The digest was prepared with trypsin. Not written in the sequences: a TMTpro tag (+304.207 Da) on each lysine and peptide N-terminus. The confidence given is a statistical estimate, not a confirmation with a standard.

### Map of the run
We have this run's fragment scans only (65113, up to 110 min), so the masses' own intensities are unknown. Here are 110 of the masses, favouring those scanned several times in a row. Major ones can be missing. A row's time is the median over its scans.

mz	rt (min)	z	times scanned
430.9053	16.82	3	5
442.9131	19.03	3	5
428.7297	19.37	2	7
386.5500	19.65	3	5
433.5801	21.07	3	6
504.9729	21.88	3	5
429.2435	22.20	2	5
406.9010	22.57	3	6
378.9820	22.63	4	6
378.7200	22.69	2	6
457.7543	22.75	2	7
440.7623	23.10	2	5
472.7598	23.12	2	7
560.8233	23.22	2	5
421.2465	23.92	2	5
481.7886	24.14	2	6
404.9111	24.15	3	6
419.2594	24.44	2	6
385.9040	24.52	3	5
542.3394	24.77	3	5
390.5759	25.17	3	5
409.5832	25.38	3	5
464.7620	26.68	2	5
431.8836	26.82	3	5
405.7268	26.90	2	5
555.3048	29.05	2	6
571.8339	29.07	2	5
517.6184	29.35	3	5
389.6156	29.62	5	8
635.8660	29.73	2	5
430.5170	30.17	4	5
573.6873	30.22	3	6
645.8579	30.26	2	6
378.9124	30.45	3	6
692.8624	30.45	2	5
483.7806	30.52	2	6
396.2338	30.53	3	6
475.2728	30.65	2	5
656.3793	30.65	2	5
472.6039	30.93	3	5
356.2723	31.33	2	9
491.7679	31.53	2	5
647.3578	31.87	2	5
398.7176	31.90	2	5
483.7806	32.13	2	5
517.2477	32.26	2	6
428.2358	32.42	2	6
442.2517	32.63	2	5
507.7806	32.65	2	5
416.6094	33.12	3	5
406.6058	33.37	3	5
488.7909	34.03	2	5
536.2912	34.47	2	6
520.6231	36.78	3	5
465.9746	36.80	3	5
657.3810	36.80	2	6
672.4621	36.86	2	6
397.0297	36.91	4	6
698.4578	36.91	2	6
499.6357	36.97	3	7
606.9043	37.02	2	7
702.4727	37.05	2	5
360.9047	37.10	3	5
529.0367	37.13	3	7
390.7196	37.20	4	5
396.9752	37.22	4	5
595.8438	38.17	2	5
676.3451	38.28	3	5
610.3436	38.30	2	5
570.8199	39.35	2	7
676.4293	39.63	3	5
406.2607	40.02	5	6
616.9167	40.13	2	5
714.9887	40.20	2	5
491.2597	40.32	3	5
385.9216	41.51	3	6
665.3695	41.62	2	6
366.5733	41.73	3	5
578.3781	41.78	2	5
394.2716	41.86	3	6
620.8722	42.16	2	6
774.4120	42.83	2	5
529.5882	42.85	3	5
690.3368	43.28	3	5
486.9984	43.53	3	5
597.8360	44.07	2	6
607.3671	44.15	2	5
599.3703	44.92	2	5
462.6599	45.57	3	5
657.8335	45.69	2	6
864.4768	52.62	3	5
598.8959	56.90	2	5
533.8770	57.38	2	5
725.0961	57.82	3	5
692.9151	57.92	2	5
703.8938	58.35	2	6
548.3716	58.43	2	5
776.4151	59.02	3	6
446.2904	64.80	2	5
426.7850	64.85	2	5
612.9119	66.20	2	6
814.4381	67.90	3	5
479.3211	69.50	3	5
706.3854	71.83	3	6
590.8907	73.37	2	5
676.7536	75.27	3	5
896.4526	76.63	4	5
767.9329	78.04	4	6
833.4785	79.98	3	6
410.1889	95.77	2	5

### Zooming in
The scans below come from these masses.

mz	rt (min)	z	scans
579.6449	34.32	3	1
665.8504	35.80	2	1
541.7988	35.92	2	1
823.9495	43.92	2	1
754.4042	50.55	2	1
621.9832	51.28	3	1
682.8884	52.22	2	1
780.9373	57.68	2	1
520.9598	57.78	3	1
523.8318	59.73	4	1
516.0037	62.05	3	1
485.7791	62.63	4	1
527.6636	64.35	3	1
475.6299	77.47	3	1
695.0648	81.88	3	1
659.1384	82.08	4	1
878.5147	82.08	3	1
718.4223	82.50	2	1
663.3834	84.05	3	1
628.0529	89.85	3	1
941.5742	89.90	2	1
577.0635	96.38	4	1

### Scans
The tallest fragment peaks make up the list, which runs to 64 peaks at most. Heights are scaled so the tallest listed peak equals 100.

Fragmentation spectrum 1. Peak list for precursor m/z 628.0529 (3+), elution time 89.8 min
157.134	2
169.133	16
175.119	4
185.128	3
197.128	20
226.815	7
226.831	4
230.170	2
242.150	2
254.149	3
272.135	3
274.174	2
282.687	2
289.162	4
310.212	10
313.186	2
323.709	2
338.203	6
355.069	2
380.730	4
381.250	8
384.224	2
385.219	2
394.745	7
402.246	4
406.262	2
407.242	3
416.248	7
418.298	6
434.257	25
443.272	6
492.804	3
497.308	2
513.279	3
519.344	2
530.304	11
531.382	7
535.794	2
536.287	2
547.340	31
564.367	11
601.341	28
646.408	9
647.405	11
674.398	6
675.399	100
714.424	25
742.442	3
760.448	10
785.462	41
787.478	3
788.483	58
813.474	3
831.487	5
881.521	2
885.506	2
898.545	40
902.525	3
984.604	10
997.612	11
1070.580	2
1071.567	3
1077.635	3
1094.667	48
Labelled peaks: [(175.119, "y1"), (289.162, "y2"), (402.246, "y3"), (530.304, "y4"), (601.341, "y5"), (714.424, "y6"), (785.462, "y7"), (898.545, "y8"), (997.612, "y9"), (1094.667, "y10"), (434.257, "b1"), (547.340, "b2"), (675.399, "b3"), (788.483, "b4"), (984.604, "b6"), (272.135, "y2-NH3"), (385.219, "y3-NH3"), (513.279, "y4-NH3"), (881.521, "y8-NH3"), (1077.635, "y10-NH3"), (406.262, "a1"), (519.344, "a2"), (647.405, "a3"), (157.134, "int(IA-CO)"), (169.133, "int(PV-CO)"), (185.128, "int(IA)"), (197.128, "int(PV)"), (242.150, "int(LQ)"), (310.212, "int(IPV)"), (313.186, "int(LAQ)"), (381.250, "int(PVIA)"), (384.224, "int(ALAQ)")]
Interpretation: ELQIPVIALAQLNR
Probability correct: 0.99

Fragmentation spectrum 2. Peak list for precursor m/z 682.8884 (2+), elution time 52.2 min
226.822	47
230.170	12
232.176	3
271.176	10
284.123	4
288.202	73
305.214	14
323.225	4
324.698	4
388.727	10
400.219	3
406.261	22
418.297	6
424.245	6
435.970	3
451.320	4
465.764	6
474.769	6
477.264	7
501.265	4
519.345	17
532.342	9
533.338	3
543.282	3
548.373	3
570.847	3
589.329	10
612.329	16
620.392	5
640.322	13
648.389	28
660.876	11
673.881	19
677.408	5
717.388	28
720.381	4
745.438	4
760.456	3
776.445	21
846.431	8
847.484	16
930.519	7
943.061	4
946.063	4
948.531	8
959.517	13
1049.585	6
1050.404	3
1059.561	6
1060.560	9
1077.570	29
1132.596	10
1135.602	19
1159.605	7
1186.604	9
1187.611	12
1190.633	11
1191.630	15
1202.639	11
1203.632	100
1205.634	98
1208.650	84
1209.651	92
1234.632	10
Labelled peaks: [(288.202, "y2"), (589.329, "y5"), (717.388, "y6"), (846.431, "y7"), (959.517, "y8"), (406.261, "b1"), (519.345, "b2"), (648.389, "b3"), (776.445, "b4"), (847.484, "b5"), (948.531, "b6"), (1077.570, "b7"), (271.176, "y2-NH3"), (400.219, "y3-NH3"), (501.265, "y4-NH3"), (930.519, "b6-H2O"), (1059.561, "b7-H2O"), (620.392, "a3"), (1049.585, "a7"), (673.881, "prec-H2O++"), (305.214, "whole tag")]
Interpretation: TLEQATEIR
Probability correct: 0.99

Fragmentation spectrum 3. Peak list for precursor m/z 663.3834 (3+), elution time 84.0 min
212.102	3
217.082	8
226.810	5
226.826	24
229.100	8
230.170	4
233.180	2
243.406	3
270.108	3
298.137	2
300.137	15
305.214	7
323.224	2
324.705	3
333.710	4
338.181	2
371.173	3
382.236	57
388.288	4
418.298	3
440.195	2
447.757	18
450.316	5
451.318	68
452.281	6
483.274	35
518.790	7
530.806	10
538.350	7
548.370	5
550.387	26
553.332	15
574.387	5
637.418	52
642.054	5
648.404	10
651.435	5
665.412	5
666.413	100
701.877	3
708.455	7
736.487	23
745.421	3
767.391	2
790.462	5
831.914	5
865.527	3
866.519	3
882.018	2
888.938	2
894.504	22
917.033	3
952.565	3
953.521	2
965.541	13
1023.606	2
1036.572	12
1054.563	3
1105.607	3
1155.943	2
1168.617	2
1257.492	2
Labelled peaks: [(451.318, "y1"), (550.387, "y2"), (637.418, "y3"), (736.487, "y4"), (865.527, "y5"), (952.565, "y6"), (1023.606, "y7"), (452.281, "b1"), (553.332, "b2"), (666.413, "b3"), (894.504, "b5"), (965.541, "b6"), (1036.572, "b7"), (648.404, "b3-H2O"), (1105.607, "b8-H2O"), (217.082, "int(SE)"), (229.100, "int(PM)"), (300.137, "int(PMA)"), (371.173, "int(PMAA)"), (305.214, "whole tag")]
Interpretation: FTLPMAASEVSVK
Probability correct: 0.99

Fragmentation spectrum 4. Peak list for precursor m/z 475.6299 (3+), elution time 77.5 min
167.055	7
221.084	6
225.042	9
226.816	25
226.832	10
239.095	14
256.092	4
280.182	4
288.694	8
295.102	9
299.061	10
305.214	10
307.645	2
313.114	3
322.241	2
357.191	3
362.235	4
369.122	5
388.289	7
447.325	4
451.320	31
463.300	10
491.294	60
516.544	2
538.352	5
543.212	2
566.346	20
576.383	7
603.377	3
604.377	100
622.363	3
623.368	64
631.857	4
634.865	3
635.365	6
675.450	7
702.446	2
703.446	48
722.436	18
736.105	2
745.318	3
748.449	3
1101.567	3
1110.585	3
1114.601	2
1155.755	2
Labelled peaks: [(451.320, "y1"), (566.346, "y2"), (623.368, "y3"), (722.436, "y4"), (491.294, "b1"), (604.377, "b2"), (703.446, "b3"), (463.300, "a1"), (576.383, "a2"), (675.450, "a3"), (305.214, "whole tag")]
Interpretation: WLVVGDK
Probability correct: 0.98

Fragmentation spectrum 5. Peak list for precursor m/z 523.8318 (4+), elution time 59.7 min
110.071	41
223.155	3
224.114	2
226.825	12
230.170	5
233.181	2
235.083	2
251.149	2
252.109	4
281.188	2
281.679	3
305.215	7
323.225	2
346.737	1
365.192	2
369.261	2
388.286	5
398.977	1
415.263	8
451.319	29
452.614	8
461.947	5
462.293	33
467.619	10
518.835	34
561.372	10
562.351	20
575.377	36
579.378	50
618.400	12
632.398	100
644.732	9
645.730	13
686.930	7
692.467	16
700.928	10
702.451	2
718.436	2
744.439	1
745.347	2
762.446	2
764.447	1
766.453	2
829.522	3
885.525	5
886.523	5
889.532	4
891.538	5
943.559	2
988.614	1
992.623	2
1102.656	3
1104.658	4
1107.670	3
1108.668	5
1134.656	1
Labelled peaks: [(451.319, "y1"), (579.378, "y2"), (692.467, "y3"), (346.737, "y3++"), (829.522, "y4"), (415.263, "y4++"), (943.559, "y5"), (369.261, "b1++"), (462.293, "b3++"), (518.835, "b4++"), (575.377, "b5++"), (632.398, "b6++"), (700.928, "b7++"), (467.619, "b7+++"), (562.351, "y2-NH3"), (281.679, "y2-NH3++"), (223.155, "int(HI-CO)"), (224.114, "int(NH-CO)"), (251.149, "int(HI)"), (252.109, "int(NH)"), (365.192, "int(LNH)"), (110.071, "immonium H"), (305.215, "whole tag")]
Interpretation: KADLLNHIQK
Probability correct: 0.99

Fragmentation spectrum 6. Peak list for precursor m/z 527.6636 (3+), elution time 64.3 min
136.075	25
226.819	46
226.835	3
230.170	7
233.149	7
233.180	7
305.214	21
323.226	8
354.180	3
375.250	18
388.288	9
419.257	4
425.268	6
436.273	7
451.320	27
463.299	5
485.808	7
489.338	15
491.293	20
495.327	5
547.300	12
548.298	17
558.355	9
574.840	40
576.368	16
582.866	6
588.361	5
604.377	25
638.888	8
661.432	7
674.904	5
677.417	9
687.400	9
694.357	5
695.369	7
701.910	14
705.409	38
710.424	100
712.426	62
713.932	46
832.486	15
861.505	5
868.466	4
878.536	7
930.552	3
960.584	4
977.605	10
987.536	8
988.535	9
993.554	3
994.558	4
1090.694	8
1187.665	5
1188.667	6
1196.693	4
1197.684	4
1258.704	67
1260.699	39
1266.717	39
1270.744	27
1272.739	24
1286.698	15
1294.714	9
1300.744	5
Labelled peaks: [(451.320, "y1"), (375.250, "y4++"), (878.536, "y5"), (977.605, "y6"), (1090.694, "y7"), (491.293, "b1"), (604.377, "b2"), (832.486, "b4"), (661.432, "y3-NH3"), (861.505, "y5-NH3"), (960.584, "y6-NH3"), (463.299, "a1"), (305.214, "whole tag")]
Interpretation: WIVEAARK
Probability correct: 0.90

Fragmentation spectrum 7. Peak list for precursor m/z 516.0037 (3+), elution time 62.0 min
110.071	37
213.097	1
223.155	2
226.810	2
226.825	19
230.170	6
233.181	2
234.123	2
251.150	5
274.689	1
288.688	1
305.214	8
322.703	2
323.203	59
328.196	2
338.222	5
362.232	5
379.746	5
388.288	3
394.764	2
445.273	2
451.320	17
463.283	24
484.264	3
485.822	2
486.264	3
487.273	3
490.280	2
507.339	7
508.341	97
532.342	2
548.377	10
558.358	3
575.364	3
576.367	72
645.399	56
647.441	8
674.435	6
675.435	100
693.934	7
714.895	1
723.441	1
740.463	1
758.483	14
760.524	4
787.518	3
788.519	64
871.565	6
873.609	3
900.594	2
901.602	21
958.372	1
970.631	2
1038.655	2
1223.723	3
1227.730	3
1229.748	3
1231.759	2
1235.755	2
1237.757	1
Labelled peaks: [(451.320, "y1"), (508.341, "y2"), (645.399, "y3"), (323.203, "y3++"), (758.483, "y4"), (379.746, "y4++"), (871.565, "y5"), (970.631, "y6"), (485.822, "y6++"), (362.232, "b1"), (463.283, "b2"), (576.367, "b3"), (675.435, "b4"), (788.519, "b5"), (901.602, "b6"), (1038.655, "b7"), (445.273, "b2-H2O"), (558.358, "b3-H2O"), (548.377, "a3"), (647.441, "a4"), (760.524, "a5"), (873.609, "a6"), (223.155, "int(LH-CO)"), (251.150, "int(LH)"), (110.071, "immonium H"), (305.214, "whole tag")]
Interpretation: GTIVLLHGK
Probability correct: 0.99

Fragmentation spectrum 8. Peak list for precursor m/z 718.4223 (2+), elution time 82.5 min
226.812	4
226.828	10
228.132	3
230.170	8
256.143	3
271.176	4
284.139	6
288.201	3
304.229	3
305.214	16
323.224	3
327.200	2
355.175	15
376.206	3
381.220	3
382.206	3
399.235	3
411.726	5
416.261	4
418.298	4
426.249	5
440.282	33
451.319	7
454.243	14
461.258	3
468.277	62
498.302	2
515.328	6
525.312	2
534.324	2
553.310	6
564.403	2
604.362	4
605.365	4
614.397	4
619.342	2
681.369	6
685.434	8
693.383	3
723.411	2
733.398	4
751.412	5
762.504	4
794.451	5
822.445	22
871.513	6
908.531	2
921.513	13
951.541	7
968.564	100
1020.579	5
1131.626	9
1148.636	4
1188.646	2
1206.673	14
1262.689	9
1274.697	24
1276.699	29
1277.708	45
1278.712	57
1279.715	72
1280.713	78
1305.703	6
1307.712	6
Labelled peaks: [(288.201, "y2"), (416.261, "y3"), (515.328, "y4"), (614.397, "y5"), (685.434, "y6"), (871.513, "y7"), (968.564, "y8"), (468.277, "b1"), (751.412, "b3"), (822.445, "b4"), (921.513, "b5"), (1020.579, "b6"), (1148.636, "b7"), (271.176, "y2-NH3"), (399.235, "y3-NH3"), (498.302, "y4-NH3"), (951.541, "y8-NH3"), (733.398, "b3-H2O"), (440.282, "a1"), (723.411, "a3"), (794.451, "a4"), (327.200, "int(VVQ)"), (355.175, "int(PWA)"), (454.243, "int(PWAV)"), (553.310, "int(PWAVV)"), (681.369, "int(PWAVVQ)"), (305.214, "whole tag")]
Interpretation: YPWAVVQLR
Probability correct: 0.99

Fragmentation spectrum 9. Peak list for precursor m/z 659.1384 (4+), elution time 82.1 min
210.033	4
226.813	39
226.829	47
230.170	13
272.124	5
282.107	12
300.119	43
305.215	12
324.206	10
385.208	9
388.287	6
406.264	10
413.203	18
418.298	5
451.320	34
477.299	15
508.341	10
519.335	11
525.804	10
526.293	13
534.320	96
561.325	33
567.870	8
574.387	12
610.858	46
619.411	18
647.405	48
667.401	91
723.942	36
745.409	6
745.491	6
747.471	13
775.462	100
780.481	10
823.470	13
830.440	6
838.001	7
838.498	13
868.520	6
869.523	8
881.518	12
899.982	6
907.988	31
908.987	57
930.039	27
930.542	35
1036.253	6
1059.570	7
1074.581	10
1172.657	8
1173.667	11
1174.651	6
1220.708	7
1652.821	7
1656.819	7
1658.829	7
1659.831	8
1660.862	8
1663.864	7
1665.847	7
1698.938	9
Labelled peaks: [(451.320, "y1"), (508.341, "y2"), (823.470, "y5"), (525.804, "y7++"), (561.325, "y8++"), (1220.708, "y9"), (610.858, "y9++"), (667.401, "y10++"), (723.942, "y11++"), (780.481, "y12++"), (838.001, "y13++"), (881.518, "y14++"), (930.039, "y15++"), (406.264, "b1"), (477.299, "b2"), (534.320, "b3"), (647.405, "b4"), (775.462, "b5"), (1074.581, "b8"), (619.411, "a4"), (747.471, "a5"), (282.107, "int(PSD-H2O)"), (300.119, "int(PSD)"), (413.203, "int(PSDL)"), (305.215, "whole tag"), (838.498, "y13++ M+1"), (930.542, "y15++ M+1")]
Interpretation: TAGLQPSDLIIVAARPSMGK
Probability correct: 0.99

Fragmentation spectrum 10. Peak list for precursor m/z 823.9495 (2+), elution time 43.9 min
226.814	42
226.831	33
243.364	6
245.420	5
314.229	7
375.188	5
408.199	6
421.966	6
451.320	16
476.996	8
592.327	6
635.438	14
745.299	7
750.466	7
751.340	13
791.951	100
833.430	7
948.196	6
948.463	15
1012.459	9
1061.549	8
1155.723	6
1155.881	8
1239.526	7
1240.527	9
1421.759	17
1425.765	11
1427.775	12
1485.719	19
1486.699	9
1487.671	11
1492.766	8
Labelled peaks: [(451.320, "y1"), (635.438, "y3"), (750.466, "y4"), (592.327, "b3"), (1012.459, "b7"), (833.430, "b6-CH4SO"), (948.463, "b7-CH4SO"), (1061.549, "b8-CH4SO"), (791.951, "prec-CH4SO++")]
Interpretation: GTEM(ox)SADIAK
Probability correct: 0.90

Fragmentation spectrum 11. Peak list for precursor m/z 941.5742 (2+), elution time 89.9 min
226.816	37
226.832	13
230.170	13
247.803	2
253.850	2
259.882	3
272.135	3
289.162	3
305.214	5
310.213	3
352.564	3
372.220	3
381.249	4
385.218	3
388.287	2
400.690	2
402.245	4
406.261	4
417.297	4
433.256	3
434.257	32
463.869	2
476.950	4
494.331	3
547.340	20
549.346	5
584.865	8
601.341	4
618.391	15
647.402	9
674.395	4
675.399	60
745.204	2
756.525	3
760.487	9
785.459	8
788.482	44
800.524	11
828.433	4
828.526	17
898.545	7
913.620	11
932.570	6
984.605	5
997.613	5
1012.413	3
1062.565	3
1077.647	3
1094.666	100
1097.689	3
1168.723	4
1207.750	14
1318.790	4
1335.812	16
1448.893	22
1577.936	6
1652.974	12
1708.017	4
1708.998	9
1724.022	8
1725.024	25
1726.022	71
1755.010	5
The same neutral mass as scan 1, at another charge and at about the same time. The peaks in common include scan 1's b6, y2, y3, y5, y7, y8, y9 and y10.
Labelled peaks: [(289.162, "y2"), (402.245, "y3"), (601.341, "y5"), (785.459, "y7"), (898.545, "y8"), (997.613, "y9"), (1094.666, "y10"), (1207.750, "y11"), (1335.812, "y12"), (1448.893, "y13"), (434.257, "b1"), (547.340, "b2"), (675.399, "b3"), (788.482, "b4"), (984.605, "b6"), (1097.689, "b7"), (1168.723, "b8"), (1708.017, "b13"), (272.135, "y2-NH3"), (385.218, "y3-NH3"), (1077.647, "y10-NH3"), (1318.790, "y12-NH3"), (406.261, "a1"), (647.402, "a3"), (760.487, "a4"), (932.570, "prec-H2O++"), (310.213, "int(IPV)"), (381.249, "int(PVIA)"), (494.331, "int(PVIAL)"), (305.214, "whole tag")]
Interpretation: ELQIPVIALAQLNR
Probability correct: 0.99

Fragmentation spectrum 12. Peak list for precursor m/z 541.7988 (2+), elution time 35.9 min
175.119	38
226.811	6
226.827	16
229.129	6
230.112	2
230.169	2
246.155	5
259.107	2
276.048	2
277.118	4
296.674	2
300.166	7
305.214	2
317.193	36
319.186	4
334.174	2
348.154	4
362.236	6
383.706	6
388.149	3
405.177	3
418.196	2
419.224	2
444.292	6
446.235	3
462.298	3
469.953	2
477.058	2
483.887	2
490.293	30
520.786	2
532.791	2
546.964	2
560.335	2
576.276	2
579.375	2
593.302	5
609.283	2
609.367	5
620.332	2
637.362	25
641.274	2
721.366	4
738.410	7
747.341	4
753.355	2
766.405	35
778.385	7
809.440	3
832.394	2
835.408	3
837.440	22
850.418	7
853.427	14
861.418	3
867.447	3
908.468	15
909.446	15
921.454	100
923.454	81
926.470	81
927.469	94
Labelled peaks: [(175.119, "y1"), (246.155, "y2"), (317.193, "y3"), (446.235, "y4"), (593.302, "y5"), (721.366, "y6"), (362.236, "b1"), (490.293, "b2"), (637.362, "b3"), (766.405, "b4"), (837.440, "b5"), (229.129, "y2-NH3"), (300.166, "y3-NH3"), (576.276, "y5-NH3"), (620.332, "b3-NH3"), (462.298, "a2"), (609.367, "a3"), (738.410, "a4"), (532.791, "prec-H2O++"), (348.154, "int(FEA)"), (405.177, "int(QFE)"), (305.214, "whole tag")]
Interpretation: GQFEAAR
Probability correct: 0.99

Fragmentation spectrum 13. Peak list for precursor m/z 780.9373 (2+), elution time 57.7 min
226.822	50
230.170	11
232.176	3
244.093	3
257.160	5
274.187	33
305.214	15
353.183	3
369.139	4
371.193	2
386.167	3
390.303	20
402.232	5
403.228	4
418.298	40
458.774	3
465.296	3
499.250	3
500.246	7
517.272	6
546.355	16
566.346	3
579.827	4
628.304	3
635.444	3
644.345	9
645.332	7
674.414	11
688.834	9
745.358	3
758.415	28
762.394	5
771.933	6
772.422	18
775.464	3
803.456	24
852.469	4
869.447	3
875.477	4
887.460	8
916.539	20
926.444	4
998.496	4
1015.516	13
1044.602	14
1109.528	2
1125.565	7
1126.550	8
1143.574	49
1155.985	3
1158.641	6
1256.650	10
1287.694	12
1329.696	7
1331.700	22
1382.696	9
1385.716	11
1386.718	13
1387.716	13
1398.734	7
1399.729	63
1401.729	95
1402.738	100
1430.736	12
Labelled peaks: [(274.187, "y2"), (403.228, "y3"), (517.272, "y4"), (645.332, "y5"), (758.415, "y6"), (887.460, "y7"), (1015.516, "y8"), (1143.574, "y9"), (418.298, "b1"), (546.355, "b2"), (674.414, "b3"), (803.456, "b4"), (916.539, "b5"), (1044.602, "b6"), (1158.641, "b7"), (1287.694, "b8"), (257.160, "y2-NH3"), (500.246, "y4-NH3"), (628.304, "y5-NH3"), (371.193, "y6-NH3++"), (869.447, "y7-H2O"), (998.496, "y8-NH3"), (499.250, "y8-H2O++"), (1125.565, "y9-H2O"), (1126.550, "y9-NH3"), (390.303, "a1"), (775.464, "a4"), (771.933, "prec-H2O++"), (772.422, "prec-NH3++"), (244.093, "int(NE)"), (386.167, "int(QQE)"), (305.214, "whole tag")]
Interpretation: IQQELQNEVR
Probability correct: 0.99

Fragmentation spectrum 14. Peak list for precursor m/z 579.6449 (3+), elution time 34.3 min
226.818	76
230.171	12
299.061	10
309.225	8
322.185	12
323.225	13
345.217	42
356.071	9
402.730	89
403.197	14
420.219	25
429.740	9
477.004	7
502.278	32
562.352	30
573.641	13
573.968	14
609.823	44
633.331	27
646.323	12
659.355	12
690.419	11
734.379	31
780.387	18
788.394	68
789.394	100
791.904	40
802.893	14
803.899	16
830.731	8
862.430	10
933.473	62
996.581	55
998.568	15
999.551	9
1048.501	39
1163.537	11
Labelled peaks: [(420.219, "y4"), (633.331, "y6"), (734.379, "y7"), (862.430, "y8"), (933.473, "y9"), (1048.501, "y10"), (1163.537, "y11"), (345.217, "b3++"), (402.730, "b4++"), (502.278, "b6++"), (609.823, "b8++"), (659.355, "b9++"), (403.197, "y4-NH3"), (429.740, "b5-NH3++"), (573.641, "prec-H2O+++"), (573.968, "prec-NH3+++")]
Interpretation: RLDDAQTNVSGTR
Probability correct: 0.99

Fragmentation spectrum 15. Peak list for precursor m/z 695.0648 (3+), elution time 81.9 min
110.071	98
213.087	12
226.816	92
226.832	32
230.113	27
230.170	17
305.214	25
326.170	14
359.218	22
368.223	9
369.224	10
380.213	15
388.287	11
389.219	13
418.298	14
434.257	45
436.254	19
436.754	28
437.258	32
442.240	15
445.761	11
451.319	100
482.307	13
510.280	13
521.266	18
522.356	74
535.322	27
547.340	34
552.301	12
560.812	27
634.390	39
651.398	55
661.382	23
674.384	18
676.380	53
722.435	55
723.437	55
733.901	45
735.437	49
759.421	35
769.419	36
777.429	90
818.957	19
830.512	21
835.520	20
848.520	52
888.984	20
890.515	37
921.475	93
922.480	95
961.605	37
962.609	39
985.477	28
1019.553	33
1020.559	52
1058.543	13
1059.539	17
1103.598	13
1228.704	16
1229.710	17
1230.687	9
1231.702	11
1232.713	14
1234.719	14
Labelled peaks: [(451.319, "y1"), (522.356, "y2"), (651.398, "y3"), (722.435, "y4"), (835.520, "y5"), (434.257, "b1"), (547.340, "b2"), (676.380, "b3"), (777.429, "b4"), (890.515, "b5"), (1019.553, "b6"), (759.421, "b4-H2O"), (305.214, "whole tag")]
Interpretation: EIETLETQLAEAK
Probability correct: 0.99

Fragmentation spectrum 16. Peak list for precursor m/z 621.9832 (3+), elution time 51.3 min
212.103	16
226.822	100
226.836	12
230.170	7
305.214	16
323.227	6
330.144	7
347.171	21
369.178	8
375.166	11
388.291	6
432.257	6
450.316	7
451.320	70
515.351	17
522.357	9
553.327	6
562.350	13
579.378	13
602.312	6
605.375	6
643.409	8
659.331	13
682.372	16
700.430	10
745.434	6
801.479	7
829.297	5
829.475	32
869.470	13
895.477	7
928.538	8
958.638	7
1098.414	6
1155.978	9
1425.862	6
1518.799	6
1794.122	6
Labelled peaks: none made
Interpretation: unassigned

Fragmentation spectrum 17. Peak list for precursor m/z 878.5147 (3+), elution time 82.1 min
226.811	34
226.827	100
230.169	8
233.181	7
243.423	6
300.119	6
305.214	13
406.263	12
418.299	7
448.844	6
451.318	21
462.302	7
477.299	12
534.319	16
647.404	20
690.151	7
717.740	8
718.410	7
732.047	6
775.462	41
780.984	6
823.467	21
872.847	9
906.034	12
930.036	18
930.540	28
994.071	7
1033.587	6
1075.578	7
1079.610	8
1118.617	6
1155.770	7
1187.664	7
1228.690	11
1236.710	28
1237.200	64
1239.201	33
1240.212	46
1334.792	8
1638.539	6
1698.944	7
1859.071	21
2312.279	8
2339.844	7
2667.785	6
Same neutral mass as scan 9, at another charge and at about the same time. The peaks in common include scan 9's b1, b2, b3, b4, b5, y1, y5 and y15++.
Labelled peaks: [(451.318, "y1"), (823.467, "y5"), (1859.071, "y15"), (930.036, "y15++"), (994.071, "y16++"), (406.263, "b1"), (477.299, "b2"), (534.319, "b3"), (647.404, "b4"), (775.462, "b5"), (1187.664, "b9"), (906.034, "b15++"), (1033.587, "y7-NH3"), (872.847, "prec-NH3+++"), (300.119, "int(PSD)"), (305.214, "whole tag"), (930.540, "y15++ M+1")]
Interpretation: TAGLQPSDLIIVAARPSMGK
Probability correct: 0.90

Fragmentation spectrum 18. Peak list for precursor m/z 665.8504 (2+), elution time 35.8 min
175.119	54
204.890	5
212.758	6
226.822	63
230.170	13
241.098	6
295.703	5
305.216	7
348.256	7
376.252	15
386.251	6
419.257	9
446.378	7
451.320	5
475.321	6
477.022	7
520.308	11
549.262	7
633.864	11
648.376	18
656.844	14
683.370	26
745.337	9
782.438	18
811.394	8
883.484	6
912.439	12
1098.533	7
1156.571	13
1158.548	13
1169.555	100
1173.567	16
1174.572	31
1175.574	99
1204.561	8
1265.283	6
Labelled peaks: [(175.119, "y1"), (549.262, "y5"), (811.394, "y7"), (912.439, "y8"), (419.257, "b1"), (520.308, "b2"), (683.370, "b3"), (782.438, "b4"), (883.484, "b5"), (1156.571, "b8"), (656.844, "prec-H2O++"), (305.216, "whole tag")]
Interpretation: NTYVTSADR
Probability correct: 0.99

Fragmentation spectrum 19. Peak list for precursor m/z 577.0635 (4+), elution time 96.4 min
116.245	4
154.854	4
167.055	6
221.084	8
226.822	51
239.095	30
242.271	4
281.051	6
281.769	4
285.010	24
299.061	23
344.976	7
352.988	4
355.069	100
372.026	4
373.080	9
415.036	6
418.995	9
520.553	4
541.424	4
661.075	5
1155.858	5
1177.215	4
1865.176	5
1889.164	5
Labelled peaks: none made
Interpretation: no reliable match

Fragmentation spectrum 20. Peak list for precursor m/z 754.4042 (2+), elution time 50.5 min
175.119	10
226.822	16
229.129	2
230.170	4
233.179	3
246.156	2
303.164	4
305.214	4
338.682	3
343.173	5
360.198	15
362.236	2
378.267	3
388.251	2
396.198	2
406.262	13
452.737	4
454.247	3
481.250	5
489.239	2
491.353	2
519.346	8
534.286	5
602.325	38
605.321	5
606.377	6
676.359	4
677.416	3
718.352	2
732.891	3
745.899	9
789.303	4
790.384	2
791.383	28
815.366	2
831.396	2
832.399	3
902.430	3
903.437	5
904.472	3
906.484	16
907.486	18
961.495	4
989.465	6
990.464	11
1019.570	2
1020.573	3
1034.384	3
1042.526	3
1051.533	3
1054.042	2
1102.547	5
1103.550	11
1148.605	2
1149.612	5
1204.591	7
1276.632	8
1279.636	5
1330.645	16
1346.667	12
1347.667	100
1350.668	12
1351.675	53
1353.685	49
Labelled peaks: [(175.119, "y1"), (246.156, "y2"), (360.198, "y3"), (489.239, "y4"), (602.325, "y5"), (831.396, "y7"), (902.430, "y8"), (989.465, "y9"), (1102.547, "y10"), (406.262, "b1"), (519.346, "b2"), (606.377, "b3"), (677.416, "b4"), (906.484, "b6"), (1019.570, "b7"), (1148.605, "b8"), (229.129, "y2-NH3"), (343.173, "y3-NH3"), (378.267, "a1"), (491.353, "a2"), (305.214, "whole tag")]
Interpretation: TISANDLENAR
Probability correct: 0.99

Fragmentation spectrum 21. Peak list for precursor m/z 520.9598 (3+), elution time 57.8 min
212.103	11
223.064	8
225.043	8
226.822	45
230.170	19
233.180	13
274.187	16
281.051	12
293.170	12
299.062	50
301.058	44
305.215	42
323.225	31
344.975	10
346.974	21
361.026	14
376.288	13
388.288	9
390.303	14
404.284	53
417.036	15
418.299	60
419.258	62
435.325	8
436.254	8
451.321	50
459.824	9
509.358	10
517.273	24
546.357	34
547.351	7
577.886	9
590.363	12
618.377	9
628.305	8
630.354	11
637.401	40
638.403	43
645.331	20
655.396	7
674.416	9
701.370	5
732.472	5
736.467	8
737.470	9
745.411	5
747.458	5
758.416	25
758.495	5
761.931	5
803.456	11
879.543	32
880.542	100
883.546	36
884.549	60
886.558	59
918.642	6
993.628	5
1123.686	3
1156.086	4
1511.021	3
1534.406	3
The same neutral mass as scan 13, at another charge and at about the same time. Shared peaks include scan 13's b1, b2, b3, b4, y2, y4, y5 and y6.
Labelled peaks: [(274.187, "y2"), (517.273, "y4"), (645.331, "y5"), (758.416, "y6"), (418.299, "b1"), (546.357, "b2"), (674.416, "b3"), (803.456, "b4"), (628.305, "y5-NH3"), (390.303, "a1"), (305.215, "whole tag")]
Interpretation: IQQELQNEVR
Probability correct: 0.99

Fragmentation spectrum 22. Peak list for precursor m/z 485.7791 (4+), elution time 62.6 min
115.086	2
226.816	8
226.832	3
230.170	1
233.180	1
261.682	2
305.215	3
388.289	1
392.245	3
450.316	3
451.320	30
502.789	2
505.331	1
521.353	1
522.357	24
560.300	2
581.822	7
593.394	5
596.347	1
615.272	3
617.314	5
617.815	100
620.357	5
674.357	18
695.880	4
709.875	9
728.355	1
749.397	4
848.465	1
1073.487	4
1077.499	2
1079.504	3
Labelled peaks: [(451.320, "y1"), (522.357, "y2"), (261.682, "y2++"), (593.394, "y3"), (392.245, "b1"), (505.331, "b2"), (620.357, "b3"), (749.397, "b4"), (848.465, "b5"), (502.789, "b6++"), (560.300, "b7++"), (617.815, "b8++"), (674.357, "b9++"), (709.875, "b10++"), (305.215, "whole tag")]
Interpretation: SLDEVRDDIAAK
Probability correct: 0.99

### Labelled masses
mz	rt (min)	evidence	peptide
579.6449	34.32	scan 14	RLDDAQTNVSGTR
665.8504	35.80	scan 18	NTYVTSADR
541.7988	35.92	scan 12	GQFEAAR
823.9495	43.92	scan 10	GTEM(ox)SADIAK
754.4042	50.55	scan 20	TISANDLENAR
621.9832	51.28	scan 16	not assigned
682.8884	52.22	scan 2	TLEQATEIR
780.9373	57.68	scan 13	IQQELQNEVR
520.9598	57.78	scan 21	IQQELQNEVR
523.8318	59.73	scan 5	KADLLNHIQK
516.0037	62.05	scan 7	GTIVLLHGK
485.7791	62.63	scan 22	SLDEVRDDIAAK
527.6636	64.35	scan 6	WIVEAARK
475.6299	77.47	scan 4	WLVVGDK
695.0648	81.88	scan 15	EIETLETQLAEAK
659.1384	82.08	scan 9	TAGLQPSDLIIVAARPSMGK
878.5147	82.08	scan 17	TAGLQPSDLIIVAARPSMGK
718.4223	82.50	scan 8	YPWAVVQLR
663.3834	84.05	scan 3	FTLPMAASEVSVK
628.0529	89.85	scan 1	ELQIPVIALAQLNR
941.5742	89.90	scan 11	ELQIPVIALAQLNR
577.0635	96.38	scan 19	not assigned